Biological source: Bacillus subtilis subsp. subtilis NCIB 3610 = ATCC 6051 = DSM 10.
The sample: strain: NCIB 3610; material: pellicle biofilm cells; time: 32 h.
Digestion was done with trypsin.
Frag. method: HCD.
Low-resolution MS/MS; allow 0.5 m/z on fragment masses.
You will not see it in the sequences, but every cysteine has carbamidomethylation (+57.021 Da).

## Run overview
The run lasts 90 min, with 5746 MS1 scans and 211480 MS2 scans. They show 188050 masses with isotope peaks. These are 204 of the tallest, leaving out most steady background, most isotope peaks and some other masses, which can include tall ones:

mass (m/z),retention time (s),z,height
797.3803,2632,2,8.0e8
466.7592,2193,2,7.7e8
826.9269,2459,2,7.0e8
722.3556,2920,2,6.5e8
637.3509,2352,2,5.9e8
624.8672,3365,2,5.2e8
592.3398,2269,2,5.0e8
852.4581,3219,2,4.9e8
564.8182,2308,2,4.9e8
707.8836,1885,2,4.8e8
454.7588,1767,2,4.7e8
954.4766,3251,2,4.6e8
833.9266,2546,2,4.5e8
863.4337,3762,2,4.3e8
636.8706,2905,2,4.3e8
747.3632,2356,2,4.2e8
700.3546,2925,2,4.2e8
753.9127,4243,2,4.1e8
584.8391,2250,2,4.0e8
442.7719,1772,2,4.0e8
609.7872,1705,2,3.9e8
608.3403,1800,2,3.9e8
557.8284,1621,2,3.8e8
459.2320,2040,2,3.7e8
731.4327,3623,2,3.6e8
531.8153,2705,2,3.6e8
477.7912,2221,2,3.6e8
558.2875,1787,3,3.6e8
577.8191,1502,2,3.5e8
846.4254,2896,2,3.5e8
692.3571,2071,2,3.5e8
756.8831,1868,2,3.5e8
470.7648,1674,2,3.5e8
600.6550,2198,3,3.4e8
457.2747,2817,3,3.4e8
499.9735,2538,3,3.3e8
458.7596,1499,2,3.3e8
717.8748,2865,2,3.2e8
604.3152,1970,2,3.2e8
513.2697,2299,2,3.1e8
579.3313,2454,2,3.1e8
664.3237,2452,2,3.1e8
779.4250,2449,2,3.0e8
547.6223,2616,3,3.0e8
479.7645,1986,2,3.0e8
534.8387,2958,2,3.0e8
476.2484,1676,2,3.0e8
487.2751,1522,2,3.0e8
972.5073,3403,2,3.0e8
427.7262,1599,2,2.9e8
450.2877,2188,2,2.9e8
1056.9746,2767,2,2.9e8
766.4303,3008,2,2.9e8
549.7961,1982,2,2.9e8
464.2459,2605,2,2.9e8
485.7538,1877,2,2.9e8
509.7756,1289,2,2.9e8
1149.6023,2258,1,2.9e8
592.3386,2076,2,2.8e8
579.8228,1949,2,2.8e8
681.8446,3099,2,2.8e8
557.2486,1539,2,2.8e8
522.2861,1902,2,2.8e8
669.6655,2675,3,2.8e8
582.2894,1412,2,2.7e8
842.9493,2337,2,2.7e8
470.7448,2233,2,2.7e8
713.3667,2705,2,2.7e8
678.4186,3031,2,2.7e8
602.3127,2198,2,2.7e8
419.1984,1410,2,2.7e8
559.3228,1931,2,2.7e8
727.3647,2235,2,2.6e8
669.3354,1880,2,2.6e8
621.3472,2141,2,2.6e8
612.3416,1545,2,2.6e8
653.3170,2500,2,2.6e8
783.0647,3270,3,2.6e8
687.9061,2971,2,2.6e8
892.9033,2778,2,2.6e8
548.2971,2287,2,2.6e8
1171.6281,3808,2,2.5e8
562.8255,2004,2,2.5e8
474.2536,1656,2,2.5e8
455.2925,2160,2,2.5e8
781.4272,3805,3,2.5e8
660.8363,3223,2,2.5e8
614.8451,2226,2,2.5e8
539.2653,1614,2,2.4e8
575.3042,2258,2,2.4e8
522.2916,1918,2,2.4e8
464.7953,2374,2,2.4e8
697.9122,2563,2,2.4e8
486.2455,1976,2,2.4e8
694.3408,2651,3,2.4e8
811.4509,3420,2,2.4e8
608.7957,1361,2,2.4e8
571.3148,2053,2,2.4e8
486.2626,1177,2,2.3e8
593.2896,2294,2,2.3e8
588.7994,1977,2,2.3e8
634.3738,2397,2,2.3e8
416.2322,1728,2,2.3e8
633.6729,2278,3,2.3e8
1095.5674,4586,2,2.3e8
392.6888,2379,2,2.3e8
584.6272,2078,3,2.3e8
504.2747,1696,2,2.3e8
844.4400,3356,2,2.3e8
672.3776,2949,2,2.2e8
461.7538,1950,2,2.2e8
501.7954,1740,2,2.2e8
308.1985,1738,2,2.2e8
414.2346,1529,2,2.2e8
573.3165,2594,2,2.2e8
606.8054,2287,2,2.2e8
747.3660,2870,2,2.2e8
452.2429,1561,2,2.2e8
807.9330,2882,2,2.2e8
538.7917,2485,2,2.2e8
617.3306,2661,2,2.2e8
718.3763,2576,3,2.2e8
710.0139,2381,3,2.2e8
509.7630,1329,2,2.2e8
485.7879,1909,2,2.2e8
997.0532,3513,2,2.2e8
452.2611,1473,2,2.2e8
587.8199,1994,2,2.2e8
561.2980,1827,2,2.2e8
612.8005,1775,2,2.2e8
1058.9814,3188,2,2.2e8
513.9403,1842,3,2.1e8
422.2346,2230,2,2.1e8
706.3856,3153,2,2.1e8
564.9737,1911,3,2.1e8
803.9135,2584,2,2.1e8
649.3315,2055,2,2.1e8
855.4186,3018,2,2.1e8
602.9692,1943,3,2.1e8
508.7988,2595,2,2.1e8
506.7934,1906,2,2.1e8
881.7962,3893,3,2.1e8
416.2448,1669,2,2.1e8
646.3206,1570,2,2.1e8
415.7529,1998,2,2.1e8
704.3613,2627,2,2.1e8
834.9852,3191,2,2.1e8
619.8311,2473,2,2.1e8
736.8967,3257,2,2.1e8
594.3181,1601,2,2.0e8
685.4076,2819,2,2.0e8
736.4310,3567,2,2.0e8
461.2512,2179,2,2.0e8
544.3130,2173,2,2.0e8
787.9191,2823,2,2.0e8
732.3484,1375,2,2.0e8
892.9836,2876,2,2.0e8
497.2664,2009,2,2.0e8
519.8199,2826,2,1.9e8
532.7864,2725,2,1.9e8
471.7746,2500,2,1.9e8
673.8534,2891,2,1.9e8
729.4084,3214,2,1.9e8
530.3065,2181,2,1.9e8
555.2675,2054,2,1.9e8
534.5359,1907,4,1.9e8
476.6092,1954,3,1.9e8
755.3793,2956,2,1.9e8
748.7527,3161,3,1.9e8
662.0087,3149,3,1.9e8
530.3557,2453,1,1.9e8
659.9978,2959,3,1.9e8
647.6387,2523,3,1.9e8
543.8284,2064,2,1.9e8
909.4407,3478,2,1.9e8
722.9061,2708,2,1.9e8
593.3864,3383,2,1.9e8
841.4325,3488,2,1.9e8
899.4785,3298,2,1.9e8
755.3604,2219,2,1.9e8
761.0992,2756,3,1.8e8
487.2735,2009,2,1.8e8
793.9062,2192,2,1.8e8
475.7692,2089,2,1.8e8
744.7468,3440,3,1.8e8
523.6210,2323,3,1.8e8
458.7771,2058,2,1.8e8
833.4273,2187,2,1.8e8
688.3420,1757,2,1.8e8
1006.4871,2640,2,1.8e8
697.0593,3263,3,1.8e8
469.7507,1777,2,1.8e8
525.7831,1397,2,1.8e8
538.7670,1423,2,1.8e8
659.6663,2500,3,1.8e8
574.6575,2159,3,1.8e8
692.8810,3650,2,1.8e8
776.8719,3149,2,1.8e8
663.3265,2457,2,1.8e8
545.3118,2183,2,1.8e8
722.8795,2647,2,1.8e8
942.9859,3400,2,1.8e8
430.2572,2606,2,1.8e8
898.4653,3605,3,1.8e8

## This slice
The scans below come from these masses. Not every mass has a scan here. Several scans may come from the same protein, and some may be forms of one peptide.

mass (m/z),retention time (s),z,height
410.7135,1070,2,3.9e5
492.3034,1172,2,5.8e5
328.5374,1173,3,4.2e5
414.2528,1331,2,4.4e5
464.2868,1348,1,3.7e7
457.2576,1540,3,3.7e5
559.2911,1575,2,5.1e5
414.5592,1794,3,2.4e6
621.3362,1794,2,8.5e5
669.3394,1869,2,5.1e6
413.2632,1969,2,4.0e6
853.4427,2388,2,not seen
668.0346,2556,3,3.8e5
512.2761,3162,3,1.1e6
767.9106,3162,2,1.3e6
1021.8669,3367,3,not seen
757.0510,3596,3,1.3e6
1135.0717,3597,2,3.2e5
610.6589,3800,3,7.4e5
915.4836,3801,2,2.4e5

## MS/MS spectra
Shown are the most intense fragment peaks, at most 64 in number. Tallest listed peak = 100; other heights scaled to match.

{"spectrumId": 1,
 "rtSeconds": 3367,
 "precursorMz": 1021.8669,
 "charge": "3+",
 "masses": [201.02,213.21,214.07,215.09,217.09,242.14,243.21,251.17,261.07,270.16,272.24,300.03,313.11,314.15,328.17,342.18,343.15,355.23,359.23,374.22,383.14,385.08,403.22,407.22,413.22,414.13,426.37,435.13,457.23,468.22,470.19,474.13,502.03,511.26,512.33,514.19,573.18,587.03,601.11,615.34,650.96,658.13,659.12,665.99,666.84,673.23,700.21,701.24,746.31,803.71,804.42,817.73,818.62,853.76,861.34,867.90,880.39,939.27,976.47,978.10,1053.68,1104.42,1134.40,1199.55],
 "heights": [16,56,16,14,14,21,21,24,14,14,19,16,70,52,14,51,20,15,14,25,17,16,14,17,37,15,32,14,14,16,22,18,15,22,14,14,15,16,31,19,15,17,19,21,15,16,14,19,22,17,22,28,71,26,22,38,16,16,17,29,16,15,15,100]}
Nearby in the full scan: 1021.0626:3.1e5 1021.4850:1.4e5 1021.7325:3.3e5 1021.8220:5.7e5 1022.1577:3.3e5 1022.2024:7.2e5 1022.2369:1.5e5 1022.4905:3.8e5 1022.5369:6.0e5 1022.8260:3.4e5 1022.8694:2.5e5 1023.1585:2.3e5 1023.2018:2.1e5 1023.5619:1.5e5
Rank 1: ALQILEEHGLTYEHVPSGIDDMTIILR, 0.99
Marked peaks: y3²⁺ = 201.02 | y2-H2O or b5²⁺ = 270.16 | b3 = 313.11 | b4 = 426.37 | y4 = 514.19 | y5 = 615.34 | b18³⁺ = 659.12 | y12²⁺ = 665.99 | y6 = 746.31 | b14²⁺ = 817.73 | y7 = 861.34 | b15²⁺ = 867.90 | y8 = 976.47 | b10 = 1104.42 | y20²⁺ = 1134.40

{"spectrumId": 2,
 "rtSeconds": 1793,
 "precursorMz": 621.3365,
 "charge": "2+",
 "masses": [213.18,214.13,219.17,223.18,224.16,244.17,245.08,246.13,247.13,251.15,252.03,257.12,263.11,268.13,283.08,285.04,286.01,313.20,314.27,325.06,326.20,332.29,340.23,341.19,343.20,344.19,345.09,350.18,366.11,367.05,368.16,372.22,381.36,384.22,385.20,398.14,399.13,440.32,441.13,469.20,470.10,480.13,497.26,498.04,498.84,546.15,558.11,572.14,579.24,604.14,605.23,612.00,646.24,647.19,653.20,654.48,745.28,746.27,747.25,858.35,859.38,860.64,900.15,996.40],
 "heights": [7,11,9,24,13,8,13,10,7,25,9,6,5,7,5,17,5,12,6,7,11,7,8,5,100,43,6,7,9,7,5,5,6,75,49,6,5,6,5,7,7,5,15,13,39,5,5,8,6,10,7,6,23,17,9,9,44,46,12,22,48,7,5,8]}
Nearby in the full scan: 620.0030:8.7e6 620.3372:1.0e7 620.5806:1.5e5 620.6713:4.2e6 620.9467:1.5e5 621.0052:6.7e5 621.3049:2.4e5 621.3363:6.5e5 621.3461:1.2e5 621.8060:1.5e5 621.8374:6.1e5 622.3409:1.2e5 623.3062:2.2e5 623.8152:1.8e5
Rank 1: VFHIVTSDPAR, 0.99
Marked peaks: a2 = 219.17 | y2 = 246.13 | b2 = 247.13 | y3-NH3 = 326.20 | y3 = 343.20 | b3-H2O = 366.11 | b3 = 384.22 | a4 = 469.20 | b4 = 497.26 | y6 = 646.24 | y7 = 745.28 | y8 = 858.35 | b9 = 996.40

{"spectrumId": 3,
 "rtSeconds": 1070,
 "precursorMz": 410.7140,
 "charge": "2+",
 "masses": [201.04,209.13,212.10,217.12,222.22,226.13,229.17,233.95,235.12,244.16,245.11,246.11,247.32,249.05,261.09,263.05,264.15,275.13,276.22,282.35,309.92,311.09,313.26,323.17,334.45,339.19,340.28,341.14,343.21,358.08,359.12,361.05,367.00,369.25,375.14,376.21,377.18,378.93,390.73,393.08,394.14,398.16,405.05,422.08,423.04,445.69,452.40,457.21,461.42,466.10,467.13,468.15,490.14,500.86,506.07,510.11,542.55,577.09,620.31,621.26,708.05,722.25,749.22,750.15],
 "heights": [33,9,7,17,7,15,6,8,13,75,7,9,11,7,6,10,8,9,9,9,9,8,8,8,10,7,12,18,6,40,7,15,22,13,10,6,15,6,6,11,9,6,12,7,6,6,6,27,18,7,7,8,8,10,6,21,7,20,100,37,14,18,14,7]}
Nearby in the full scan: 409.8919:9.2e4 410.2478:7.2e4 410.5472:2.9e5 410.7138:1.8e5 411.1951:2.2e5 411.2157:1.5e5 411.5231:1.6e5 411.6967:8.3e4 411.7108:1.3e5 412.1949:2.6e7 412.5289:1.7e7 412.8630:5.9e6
Rank 1: AEYVNPK, 0.99
Marked peaks: b2 = 201.04 | y2-H2O = 226.13 | y4²⁺ = 229.17 | y2 = 244.16 | y3-NH3 = 341.14 | y3 = 358.08 | y3 13C = 359.12 | y6²⁺ = 375.14 | y4 = 457.21 | y5 = 620.31 | y5 13C = 621.26 | y6 = 749.22 | y6 13C = 750.15

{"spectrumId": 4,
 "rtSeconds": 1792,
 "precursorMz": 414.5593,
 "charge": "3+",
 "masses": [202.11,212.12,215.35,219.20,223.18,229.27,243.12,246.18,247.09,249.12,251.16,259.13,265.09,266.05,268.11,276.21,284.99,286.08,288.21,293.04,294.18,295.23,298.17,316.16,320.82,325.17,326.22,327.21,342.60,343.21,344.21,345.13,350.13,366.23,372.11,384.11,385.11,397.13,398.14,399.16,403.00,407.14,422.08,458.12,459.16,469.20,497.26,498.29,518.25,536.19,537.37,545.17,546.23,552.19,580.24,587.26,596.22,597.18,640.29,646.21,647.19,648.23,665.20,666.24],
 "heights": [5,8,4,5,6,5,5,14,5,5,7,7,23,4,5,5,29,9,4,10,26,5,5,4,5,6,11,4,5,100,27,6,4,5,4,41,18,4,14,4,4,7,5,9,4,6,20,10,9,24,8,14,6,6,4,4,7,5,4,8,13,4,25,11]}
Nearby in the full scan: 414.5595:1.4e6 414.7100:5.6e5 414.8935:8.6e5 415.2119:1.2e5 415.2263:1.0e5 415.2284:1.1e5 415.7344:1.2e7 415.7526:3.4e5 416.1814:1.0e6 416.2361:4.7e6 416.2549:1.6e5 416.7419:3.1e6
Same neutral mass as scan 2, in a different charge state and at about the same time. Shared peaks include scan 2's b3, b4, y2, y3 and y6.
Rank 1: VFHIVTSDPAR, 0.99
Marked peaks: y2 = 246.18 | y3 = 343.21 | b3 = 384.11 | y4 = 458.12 | b4 = 497.26 | y5 = 545.17 | y5 13C = 546.23 | b5 = 596.22 | y6 = 646.21

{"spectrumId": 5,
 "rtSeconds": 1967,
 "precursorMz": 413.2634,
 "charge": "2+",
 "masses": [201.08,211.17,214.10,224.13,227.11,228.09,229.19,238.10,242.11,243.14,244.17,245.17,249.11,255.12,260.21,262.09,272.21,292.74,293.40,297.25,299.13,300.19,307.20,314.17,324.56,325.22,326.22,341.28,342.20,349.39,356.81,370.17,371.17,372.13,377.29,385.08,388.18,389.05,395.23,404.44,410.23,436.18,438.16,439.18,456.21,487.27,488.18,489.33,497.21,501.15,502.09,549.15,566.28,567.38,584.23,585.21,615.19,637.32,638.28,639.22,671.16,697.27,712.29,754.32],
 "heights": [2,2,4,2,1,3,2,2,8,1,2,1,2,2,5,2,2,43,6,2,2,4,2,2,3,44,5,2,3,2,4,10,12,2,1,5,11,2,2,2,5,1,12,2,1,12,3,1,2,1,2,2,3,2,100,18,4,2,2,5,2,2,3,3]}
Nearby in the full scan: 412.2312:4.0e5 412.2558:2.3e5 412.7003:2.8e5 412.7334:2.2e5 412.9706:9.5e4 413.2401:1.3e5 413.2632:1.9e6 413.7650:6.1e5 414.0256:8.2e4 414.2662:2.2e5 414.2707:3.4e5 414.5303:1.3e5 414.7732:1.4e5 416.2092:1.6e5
Rank 1: AGIPVQIK, 0.99
Marked peaks: a3 = 214.10 | b3 = 242.11 | y2 = 260.21 | y5²⁺ = 292.74 | y3-H2O = 370.17 | y3-NH3 = 371.17 | y3-NH3 13C = 372.13 | y3 = 388.18 | y3 13C = 389.05 | a5 = 410.23 | b5 = 438.16 | b5 13C = 439.18 | y4 = 487.27 | y4 13C = 488.18 | b6-NH3 = 549.15 | b6 = 566.28 | y5 = 584.23 | y5 13C = 585.21

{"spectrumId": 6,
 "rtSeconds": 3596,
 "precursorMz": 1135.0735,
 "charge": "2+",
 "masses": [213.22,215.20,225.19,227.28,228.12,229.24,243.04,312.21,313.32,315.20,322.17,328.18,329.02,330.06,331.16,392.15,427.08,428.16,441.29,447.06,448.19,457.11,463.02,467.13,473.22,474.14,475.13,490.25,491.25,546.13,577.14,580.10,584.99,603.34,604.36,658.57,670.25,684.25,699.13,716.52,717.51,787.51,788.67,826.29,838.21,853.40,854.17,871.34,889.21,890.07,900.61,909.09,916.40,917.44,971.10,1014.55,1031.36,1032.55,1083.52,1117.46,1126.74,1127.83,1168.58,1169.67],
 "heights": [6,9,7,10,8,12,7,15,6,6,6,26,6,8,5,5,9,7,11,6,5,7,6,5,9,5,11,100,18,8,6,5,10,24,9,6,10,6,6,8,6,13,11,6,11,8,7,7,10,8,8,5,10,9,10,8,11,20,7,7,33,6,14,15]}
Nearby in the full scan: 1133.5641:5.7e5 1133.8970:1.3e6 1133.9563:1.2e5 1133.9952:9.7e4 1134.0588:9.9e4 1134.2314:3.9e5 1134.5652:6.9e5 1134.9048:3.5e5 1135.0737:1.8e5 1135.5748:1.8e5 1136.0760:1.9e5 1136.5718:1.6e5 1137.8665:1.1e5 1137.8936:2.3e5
Rank 1: ELSYAGFSVFHDEALIPAFR, 0.99
Marked peaks: a2 = 215.20 | b2-H2O = 225.19 | b2 = 243.04 | b3-H2O = 312.21 | y2 = 322.17 | b3 = 330.06 | y4-NH3 = 473.22 | b4-H2O = 475.13 | y4 = 490.25 | y4 13C = 491.25 | y10²⁺ = 584.99 | y5 = 603.34 | y5 13C = 604.36 | y6 = 716.52 | y7 = 787.51 | y15²⁺ = 853.40 | y16²⁺ = 889.21 | y8 = 916.40 | b10-H2O = 1083.52 | y10 = 1168.58

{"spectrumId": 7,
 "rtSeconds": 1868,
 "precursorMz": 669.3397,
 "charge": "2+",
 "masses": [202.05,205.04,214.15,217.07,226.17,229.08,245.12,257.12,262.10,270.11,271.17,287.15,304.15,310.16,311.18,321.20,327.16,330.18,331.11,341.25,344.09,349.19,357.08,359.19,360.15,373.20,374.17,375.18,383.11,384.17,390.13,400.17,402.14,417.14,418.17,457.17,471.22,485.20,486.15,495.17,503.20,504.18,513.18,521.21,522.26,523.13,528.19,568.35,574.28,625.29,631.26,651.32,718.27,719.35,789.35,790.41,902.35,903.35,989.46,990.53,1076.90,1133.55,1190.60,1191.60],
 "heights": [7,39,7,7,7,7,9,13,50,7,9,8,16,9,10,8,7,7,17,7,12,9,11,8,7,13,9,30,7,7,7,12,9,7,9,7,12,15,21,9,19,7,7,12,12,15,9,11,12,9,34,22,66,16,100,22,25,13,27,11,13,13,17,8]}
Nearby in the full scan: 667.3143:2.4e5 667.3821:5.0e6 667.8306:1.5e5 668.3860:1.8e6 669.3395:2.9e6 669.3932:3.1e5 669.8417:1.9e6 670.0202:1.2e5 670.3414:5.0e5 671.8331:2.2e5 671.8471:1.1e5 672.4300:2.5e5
Rank 1: FGGSSLASGAQLDK, 0.99
Marked peaks: b2 = 205.04 | y2 or b3 = 262.10 | a4 = 321.20 | b4-H2O = 331.11 | b4 = 349.19 | y3 = 375.18 | b5-H2O = 418.17 | y4-H2O = 485.20 | y10²⁺ = 495.17 | y4 = 503.20 | y4 13C = 504.18 | a6 = 521.21 | y5 = 574.28 | y6 = 631.26 | y7 = 718.27 | y7 13C = 719.35 | y8 = 789.35 | y8 13C = 790.41 | y9 = 902.35 | y9 13C = 903.35 | y10 = 989.46 | y10 13C = 990.53 | y12 = 1133.55 | y13 = 1190.60

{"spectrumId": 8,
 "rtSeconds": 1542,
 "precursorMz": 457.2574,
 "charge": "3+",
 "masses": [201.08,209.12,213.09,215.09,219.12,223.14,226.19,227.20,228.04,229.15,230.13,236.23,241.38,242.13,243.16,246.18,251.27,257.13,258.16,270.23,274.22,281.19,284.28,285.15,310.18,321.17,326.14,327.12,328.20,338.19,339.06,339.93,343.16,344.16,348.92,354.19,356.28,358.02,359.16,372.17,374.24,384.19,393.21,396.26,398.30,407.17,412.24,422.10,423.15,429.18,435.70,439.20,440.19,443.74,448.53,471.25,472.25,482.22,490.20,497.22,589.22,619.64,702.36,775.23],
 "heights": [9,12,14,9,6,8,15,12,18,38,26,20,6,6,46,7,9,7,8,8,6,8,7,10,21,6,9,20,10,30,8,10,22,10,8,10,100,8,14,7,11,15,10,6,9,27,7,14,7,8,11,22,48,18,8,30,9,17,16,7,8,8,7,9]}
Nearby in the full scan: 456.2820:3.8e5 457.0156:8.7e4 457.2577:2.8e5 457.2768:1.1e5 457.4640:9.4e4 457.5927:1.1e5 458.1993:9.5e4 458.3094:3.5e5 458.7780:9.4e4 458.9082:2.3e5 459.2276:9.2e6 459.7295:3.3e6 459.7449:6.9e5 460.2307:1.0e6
Relative to scan 2, this peptide measures about 128.09 Da heavier. Shared peaks include that scan's b3 and b4. Shifted by that mass: scan 2's y2 to 374.24 (y3 here), y3 to 471.25 (y4 here).
Rank 1: VFHIVTSDPARK, 0.85
Marked peaks: a2 = 219.12 | b2-H2O = 229.15 | a3 or y3-H2O = 356.28 | y3 = 374.24 | b3 = 384.19 | y4 = 471.25 | y4 13C = 472.25 | b4 = 497.22

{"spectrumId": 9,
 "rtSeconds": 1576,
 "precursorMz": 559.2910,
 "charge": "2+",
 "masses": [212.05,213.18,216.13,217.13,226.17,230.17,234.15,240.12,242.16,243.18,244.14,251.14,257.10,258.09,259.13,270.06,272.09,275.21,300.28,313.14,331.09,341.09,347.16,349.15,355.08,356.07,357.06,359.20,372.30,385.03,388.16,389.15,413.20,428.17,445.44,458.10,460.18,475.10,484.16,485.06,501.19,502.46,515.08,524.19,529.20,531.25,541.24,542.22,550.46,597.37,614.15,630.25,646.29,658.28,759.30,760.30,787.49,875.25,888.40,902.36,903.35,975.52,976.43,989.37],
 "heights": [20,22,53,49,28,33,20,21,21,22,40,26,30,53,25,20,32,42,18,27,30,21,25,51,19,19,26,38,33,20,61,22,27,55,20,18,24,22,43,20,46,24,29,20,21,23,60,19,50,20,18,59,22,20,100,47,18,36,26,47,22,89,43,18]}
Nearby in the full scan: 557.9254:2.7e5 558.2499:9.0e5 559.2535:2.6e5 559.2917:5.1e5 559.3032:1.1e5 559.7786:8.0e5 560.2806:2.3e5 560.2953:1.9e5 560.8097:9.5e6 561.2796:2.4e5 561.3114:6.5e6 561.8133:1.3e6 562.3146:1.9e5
Rank 1: AASEEELLQK, 0.99
Marked peaks: b3-H2O = 212.05 | b3 = 230.17 | y2-H2O = 257.10 | y2 = 275.21 | a4 = 331.09 | b4-H2O = 341.09 | b4 = 359.20 | y3 = 388.16 | y3 13C = 389.15 | y4 = 501.19 | precursor-H2O²⁺ = 550.46 | y5 = 630.25 | y6 = 759.30 | y6 13C = 760.30 | y7 = 888.40 | y8 = 975.52 | y8 13C = 976.43

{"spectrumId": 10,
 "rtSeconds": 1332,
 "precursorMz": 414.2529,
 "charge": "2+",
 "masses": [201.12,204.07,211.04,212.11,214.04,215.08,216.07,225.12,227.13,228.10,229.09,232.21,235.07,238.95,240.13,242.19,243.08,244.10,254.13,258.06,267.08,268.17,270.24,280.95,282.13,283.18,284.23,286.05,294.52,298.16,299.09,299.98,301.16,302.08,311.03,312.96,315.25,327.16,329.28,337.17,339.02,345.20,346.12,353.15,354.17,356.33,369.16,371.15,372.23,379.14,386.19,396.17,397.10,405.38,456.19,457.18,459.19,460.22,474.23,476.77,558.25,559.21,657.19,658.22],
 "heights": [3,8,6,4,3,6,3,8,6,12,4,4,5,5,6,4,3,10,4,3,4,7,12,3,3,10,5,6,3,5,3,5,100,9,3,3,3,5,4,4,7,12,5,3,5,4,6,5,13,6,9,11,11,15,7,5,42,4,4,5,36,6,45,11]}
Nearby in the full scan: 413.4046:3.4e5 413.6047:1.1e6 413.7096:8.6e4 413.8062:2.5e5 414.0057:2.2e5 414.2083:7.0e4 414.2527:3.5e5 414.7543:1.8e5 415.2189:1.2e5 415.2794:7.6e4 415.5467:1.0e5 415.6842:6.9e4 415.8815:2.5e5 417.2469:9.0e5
Rank 1: AVVVSAPGK, 0.99
Marked peaks: y2 = 204.07 | a3 = 242.19 | b3 = 270.24 | y3-H2O = 283.18 | y3 = 301.16 | b4 = 369.16 | y4 = 372.23 | precursor-H2O²⁺ = 405.38 | b5 = 456.19 | y5 = 459.19 | y5 13C = 460.22 | y6 = 558.25 | y6 13C = 559.21 | y7 = 657.19 | y7 13C = 658.22

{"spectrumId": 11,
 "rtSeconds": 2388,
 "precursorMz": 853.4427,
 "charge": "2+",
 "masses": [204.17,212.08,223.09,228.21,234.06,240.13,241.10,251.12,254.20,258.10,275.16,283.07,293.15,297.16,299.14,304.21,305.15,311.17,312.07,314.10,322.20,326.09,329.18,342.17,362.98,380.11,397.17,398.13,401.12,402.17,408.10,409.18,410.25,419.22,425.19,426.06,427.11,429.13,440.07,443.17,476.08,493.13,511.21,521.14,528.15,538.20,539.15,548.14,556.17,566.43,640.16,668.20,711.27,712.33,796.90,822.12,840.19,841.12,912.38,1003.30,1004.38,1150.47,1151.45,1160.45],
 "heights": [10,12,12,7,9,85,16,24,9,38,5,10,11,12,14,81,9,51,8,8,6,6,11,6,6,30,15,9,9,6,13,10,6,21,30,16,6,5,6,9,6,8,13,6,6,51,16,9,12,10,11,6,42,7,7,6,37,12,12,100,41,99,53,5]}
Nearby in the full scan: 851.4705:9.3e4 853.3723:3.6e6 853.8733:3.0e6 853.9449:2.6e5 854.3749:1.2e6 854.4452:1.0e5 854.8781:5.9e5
Rank 1: IHADEIDPLGGAELAGK, 0.98
Marked peaks: y2 = 204.17 | a2 = 223.09 | b2 = 251.12 | y3 = 275.16 | b3-H2O = 304.21 | b3 = 322.20 | y9²⁺ = 408.10 | b4-H2O = 419.22 | a5 = 538.20 | b5-H2O = 548.14 | y16²⁺ = 796.90 | y10 = 912.38

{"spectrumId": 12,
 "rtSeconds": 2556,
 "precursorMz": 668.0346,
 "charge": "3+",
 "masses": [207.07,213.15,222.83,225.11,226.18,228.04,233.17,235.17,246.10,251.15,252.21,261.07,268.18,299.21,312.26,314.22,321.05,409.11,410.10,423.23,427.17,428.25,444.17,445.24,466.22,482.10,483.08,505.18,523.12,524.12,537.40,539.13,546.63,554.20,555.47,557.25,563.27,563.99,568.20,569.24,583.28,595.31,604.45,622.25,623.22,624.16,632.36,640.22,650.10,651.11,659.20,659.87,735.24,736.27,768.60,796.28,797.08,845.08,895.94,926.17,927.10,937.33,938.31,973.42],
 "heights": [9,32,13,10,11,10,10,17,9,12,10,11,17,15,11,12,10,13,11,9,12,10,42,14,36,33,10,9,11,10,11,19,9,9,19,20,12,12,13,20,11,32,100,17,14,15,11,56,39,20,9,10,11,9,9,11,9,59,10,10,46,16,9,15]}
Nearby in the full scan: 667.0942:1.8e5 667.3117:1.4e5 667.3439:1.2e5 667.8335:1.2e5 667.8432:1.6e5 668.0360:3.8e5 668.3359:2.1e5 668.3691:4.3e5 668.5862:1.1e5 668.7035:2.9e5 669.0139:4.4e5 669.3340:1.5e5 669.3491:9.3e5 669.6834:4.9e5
Rank 1: LVTPGLVDPHTHLVFGGSR, 0.99
Marked peaks: b2 = 213.15 | b3 = 314.22 | y5-H2O = 505.18 | y5 = 523.12 | b6-H2O = 563.27 | y11²⁺ = 604.45 | y6 = 622.25 | y7 = 735.24 | y15²⁺ = 796.28 | y16²⁺ = 845.08 | y9 = 973.42

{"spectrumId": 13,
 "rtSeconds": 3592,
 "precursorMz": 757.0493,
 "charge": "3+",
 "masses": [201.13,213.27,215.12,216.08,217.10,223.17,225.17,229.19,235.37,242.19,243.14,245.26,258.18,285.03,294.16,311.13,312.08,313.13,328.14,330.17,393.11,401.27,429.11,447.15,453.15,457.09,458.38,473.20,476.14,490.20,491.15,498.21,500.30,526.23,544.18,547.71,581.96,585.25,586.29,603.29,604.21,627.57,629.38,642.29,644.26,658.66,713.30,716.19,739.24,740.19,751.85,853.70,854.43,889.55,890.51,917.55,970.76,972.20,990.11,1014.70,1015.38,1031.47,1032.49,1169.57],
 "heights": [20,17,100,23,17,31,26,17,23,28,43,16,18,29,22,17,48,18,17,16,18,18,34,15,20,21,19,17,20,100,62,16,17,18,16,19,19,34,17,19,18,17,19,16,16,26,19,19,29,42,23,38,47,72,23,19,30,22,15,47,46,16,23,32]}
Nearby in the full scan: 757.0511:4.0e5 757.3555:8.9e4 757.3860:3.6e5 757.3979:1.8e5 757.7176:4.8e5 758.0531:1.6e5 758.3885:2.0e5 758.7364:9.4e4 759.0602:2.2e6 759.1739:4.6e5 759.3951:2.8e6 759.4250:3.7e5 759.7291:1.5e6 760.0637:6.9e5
Same neutral mass as scan 6, at another charge and at about the same time. The peaks in common include that scan's b2, b3, y4 and y15²⁺.
Rank 1: ELSYAGFSVFHDEALIPAFR, 0.99
Marked peaks: a2 = 215.12 | b2-H2O = 225.17 | b2 = 243.14 | b3-H2O = 312.08 | b3 = 330.17 | y3 = 393.11 | y4-NH3 = 473.20 | y4 = 490.20 | y10²⁺ or y5-H2O = 585.25 | y5 or b6-H2O = 603.29 | y11²⁺ = 658.66 | y13²⁺ = 751.85 | y15²⁺ = 853.70 | y17²⁺ = 970.76 | y9 = 1031.47

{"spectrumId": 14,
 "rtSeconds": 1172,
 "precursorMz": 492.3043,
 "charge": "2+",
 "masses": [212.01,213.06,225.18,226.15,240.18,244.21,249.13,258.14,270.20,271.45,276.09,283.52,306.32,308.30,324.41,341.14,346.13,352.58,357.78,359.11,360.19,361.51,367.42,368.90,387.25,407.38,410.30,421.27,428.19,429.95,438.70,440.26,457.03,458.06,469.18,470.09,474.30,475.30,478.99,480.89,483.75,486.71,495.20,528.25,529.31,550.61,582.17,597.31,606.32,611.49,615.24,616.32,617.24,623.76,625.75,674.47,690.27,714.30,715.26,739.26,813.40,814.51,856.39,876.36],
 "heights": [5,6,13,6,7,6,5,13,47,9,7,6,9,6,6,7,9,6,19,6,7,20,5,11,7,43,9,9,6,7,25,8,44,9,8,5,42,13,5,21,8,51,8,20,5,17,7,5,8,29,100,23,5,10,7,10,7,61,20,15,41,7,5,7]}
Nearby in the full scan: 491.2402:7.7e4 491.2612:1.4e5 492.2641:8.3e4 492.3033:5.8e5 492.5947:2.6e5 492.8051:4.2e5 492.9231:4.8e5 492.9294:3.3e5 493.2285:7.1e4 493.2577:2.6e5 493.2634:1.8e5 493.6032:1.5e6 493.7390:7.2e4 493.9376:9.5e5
Against scan 10, this peptide measures about 156.10 Da heavier. Recurring here: that scan's b3. Shifted by that mass: that scan's y2 to 360.19 (y3 here), y4 to 528.25 (y5 here), y5 to 615.24 (y6 here), y6 to 714.30 (y7 here), y7 to 813.40 (y8 here).
Rank 1: AVVVSAPGKR, 0.99
Marked peaks: b3 = 270.20 | a4 = 341.14 | y7²⁺ = 357.78 | y3 = 360.19 | y8²⁺ = 407.38 | a5 = 428.19 | y4 or y9²⁺ = 457.03 | y5 = 528.25 | y5 13C = 529.31 | y6-H2O = 597.31 | b7-H2O = 606.32 | y6 = 615.24 | y6 13C = 616.32 | y7 = 714.30 | y7 13C = 715.26 | y8 = 813.40 | y8 13C = 814.51

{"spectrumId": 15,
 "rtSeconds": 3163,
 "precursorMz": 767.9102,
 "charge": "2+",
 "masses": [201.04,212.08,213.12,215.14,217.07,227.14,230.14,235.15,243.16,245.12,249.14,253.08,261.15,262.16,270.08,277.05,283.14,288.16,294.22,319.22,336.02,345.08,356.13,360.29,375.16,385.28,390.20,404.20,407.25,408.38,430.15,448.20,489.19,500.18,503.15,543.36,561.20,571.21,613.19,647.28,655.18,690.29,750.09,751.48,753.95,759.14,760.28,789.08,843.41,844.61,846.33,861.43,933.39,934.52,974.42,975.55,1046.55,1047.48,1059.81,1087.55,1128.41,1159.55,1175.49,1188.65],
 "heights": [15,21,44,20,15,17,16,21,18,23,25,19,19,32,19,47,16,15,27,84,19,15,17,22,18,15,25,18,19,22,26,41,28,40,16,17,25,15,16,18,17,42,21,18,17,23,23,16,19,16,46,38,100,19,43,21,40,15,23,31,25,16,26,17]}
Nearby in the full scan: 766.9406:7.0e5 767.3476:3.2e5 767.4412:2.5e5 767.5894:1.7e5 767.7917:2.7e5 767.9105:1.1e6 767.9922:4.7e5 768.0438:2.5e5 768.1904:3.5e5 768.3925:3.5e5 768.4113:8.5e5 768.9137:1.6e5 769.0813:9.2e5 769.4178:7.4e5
Rank 1: IRDDLFTLLEGDK, 0.99
Marked peaks: b2-NH3 = 253.08 | y2 = 262.16 | b2 = 270.08 | y3 = 319.22 | b3 = 385.28 | y4-H2O = 430.15 | y4 = 448.20 | b4 = 500.18 | y5 = 561.20 | b5 = 613.19 | precursor-H2O²⁺ = 759.14 | b7-H2O = 843.41 | b7 = 861.43 | b8 = 974.42 | b8 13C = 975.55 | b9 = 1087.55 | a10 = 1188.65

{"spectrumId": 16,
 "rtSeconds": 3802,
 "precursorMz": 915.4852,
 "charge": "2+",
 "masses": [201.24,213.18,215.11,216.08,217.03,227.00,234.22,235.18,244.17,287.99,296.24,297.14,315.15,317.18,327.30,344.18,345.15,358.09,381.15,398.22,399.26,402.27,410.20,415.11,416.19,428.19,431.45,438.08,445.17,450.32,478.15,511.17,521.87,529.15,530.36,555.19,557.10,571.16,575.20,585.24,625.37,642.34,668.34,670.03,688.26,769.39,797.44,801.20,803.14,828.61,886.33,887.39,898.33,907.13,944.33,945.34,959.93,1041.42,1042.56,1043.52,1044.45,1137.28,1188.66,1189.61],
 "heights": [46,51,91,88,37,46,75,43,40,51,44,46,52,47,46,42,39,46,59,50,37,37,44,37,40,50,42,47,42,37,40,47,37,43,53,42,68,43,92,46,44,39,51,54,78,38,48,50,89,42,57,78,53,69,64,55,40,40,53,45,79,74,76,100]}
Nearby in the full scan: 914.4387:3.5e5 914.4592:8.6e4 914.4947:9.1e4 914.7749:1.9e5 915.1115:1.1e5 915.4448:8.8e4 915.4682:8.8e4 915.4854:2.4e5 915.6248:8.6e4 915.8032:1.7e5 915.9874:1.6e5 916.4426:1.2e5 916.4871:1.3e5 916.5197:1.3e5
Rank 1: ERDGLIIFPGFFGFSK, 0.99
Marked peaks: y2 = 234.22 | y3 = 381.15 | y4 = 438.08 | b5 = 571.16 | y5 = 585.24 | b7 = 797.44 | y8 = 886.33 | b8 = 944.33 | b9 = 1041.42

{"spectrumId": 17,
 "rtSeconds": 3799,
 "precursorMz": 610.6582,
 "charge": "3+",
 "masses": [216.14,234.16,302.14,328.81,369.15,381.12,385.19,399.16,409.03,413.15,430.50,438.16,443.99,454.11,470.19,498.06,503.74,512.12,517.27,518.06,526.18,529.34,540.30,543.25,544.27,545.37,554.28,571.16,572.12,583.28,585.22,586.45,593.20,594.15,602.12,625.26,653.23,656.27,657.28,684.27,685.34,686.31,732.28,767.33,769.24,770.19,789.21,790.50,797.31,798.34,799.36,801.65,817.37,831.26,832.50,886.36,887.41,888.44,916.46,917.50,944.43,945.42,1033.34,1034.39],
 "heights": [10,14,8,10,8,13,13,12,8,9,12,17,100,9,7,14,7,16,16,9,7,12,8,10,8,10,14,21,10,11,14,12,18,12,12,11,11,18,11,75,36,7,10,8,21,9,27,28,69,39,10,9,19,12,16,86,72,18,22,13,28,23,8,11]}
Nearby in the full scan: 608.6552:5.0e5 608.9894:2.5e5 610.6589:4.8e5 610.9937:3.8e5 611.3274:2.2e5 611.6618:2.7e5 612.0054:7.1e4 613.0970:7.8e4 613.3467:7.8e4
Same neutral mass as scan 16, at another charge and at about the same time. The peaks in common include scan 16's b5, b7, b8, y2, y3, y4, y5 and y8.
Rank 1: ERDGLIIFPGFFGFSK, 0.99
Marked peaks: y2 = 234.16 | y3 = 381.12 | b7²⁺ = 399.16 | y4 = 438.16 | y8²⁺ = 443.99 | y9²⁺ = 517.27 | a5 = 543.25 | b5 = 571.16 | b5 13C = 572.12 | y5 = 585.22 | a6 = 656.27 | b6 = 684.27 | b6 13C = 685.34 | y6 = 732.28 | y7 = 789.21 | b7 = 797.31 | b7 13C = 798.34 | y8 = 886.36 | b8 = 944.43 | y9 = 1033.34

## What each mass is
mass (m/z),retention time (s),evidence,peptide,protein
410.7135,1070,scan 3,AEYVNPK,yclM
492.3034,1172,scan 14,AVVVSAPGKR,a variant or close relative of yclM
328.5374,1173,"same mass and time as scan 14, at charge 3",AVVVSAPGKR,a variant or close relative of yclM
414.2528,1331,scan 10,AVVVSAPGK,yclM
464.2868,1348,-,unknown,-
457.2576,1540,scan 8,VFHIVTSDPARK,yclM
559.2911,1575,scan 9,AASEEELLQK,hutI
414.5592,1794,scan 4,VFHIVTSDPAR,yclM
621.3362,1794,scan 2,VFHIVTSDPAR,yclM
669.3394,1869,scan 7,FGGSSLASGAQLDK,yclM
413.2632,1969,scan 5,AGIPVQIK,yclM
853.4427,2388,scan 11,IHADEIDPLGGAELAGK,hutI
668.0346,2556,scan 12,LVTPGLVDPHTHLVFGGSR,hutI
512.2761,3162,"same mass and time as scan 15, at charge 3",IRDDLFTLLEGDK,yclM
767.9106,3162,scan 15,IRDDLFTLLEGDK,yclM
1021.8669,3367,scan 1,ALQILEEHGLTYEHVPSGIDDMTIILR,yclM
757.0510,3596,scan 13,ELSYAGFSVFHDEALIPAFR,yclM
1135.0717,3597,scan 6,ELSYAGFSVFHDEALIPAFR,yclM
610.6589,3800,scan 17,ERDGLIIFPGFFGFSK,yclM
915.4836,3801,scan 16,ERDGLIIFPGFFGFSK,yclM

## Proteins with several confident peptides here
- Scans 1, 2, 3, 4, 5, 6, 7, 8, 10, 13, 14, 15, 16 and 17: 11 peptides of Aspartokinase 3 (yclM, P94417) or of its close relatives.
- Scans 9, 11 and 12: 3 peptides of Imidazolonepropionase (hutI, P42084). These scans cover residues 71-89, 121-130 and 248-264 of its 421 residues.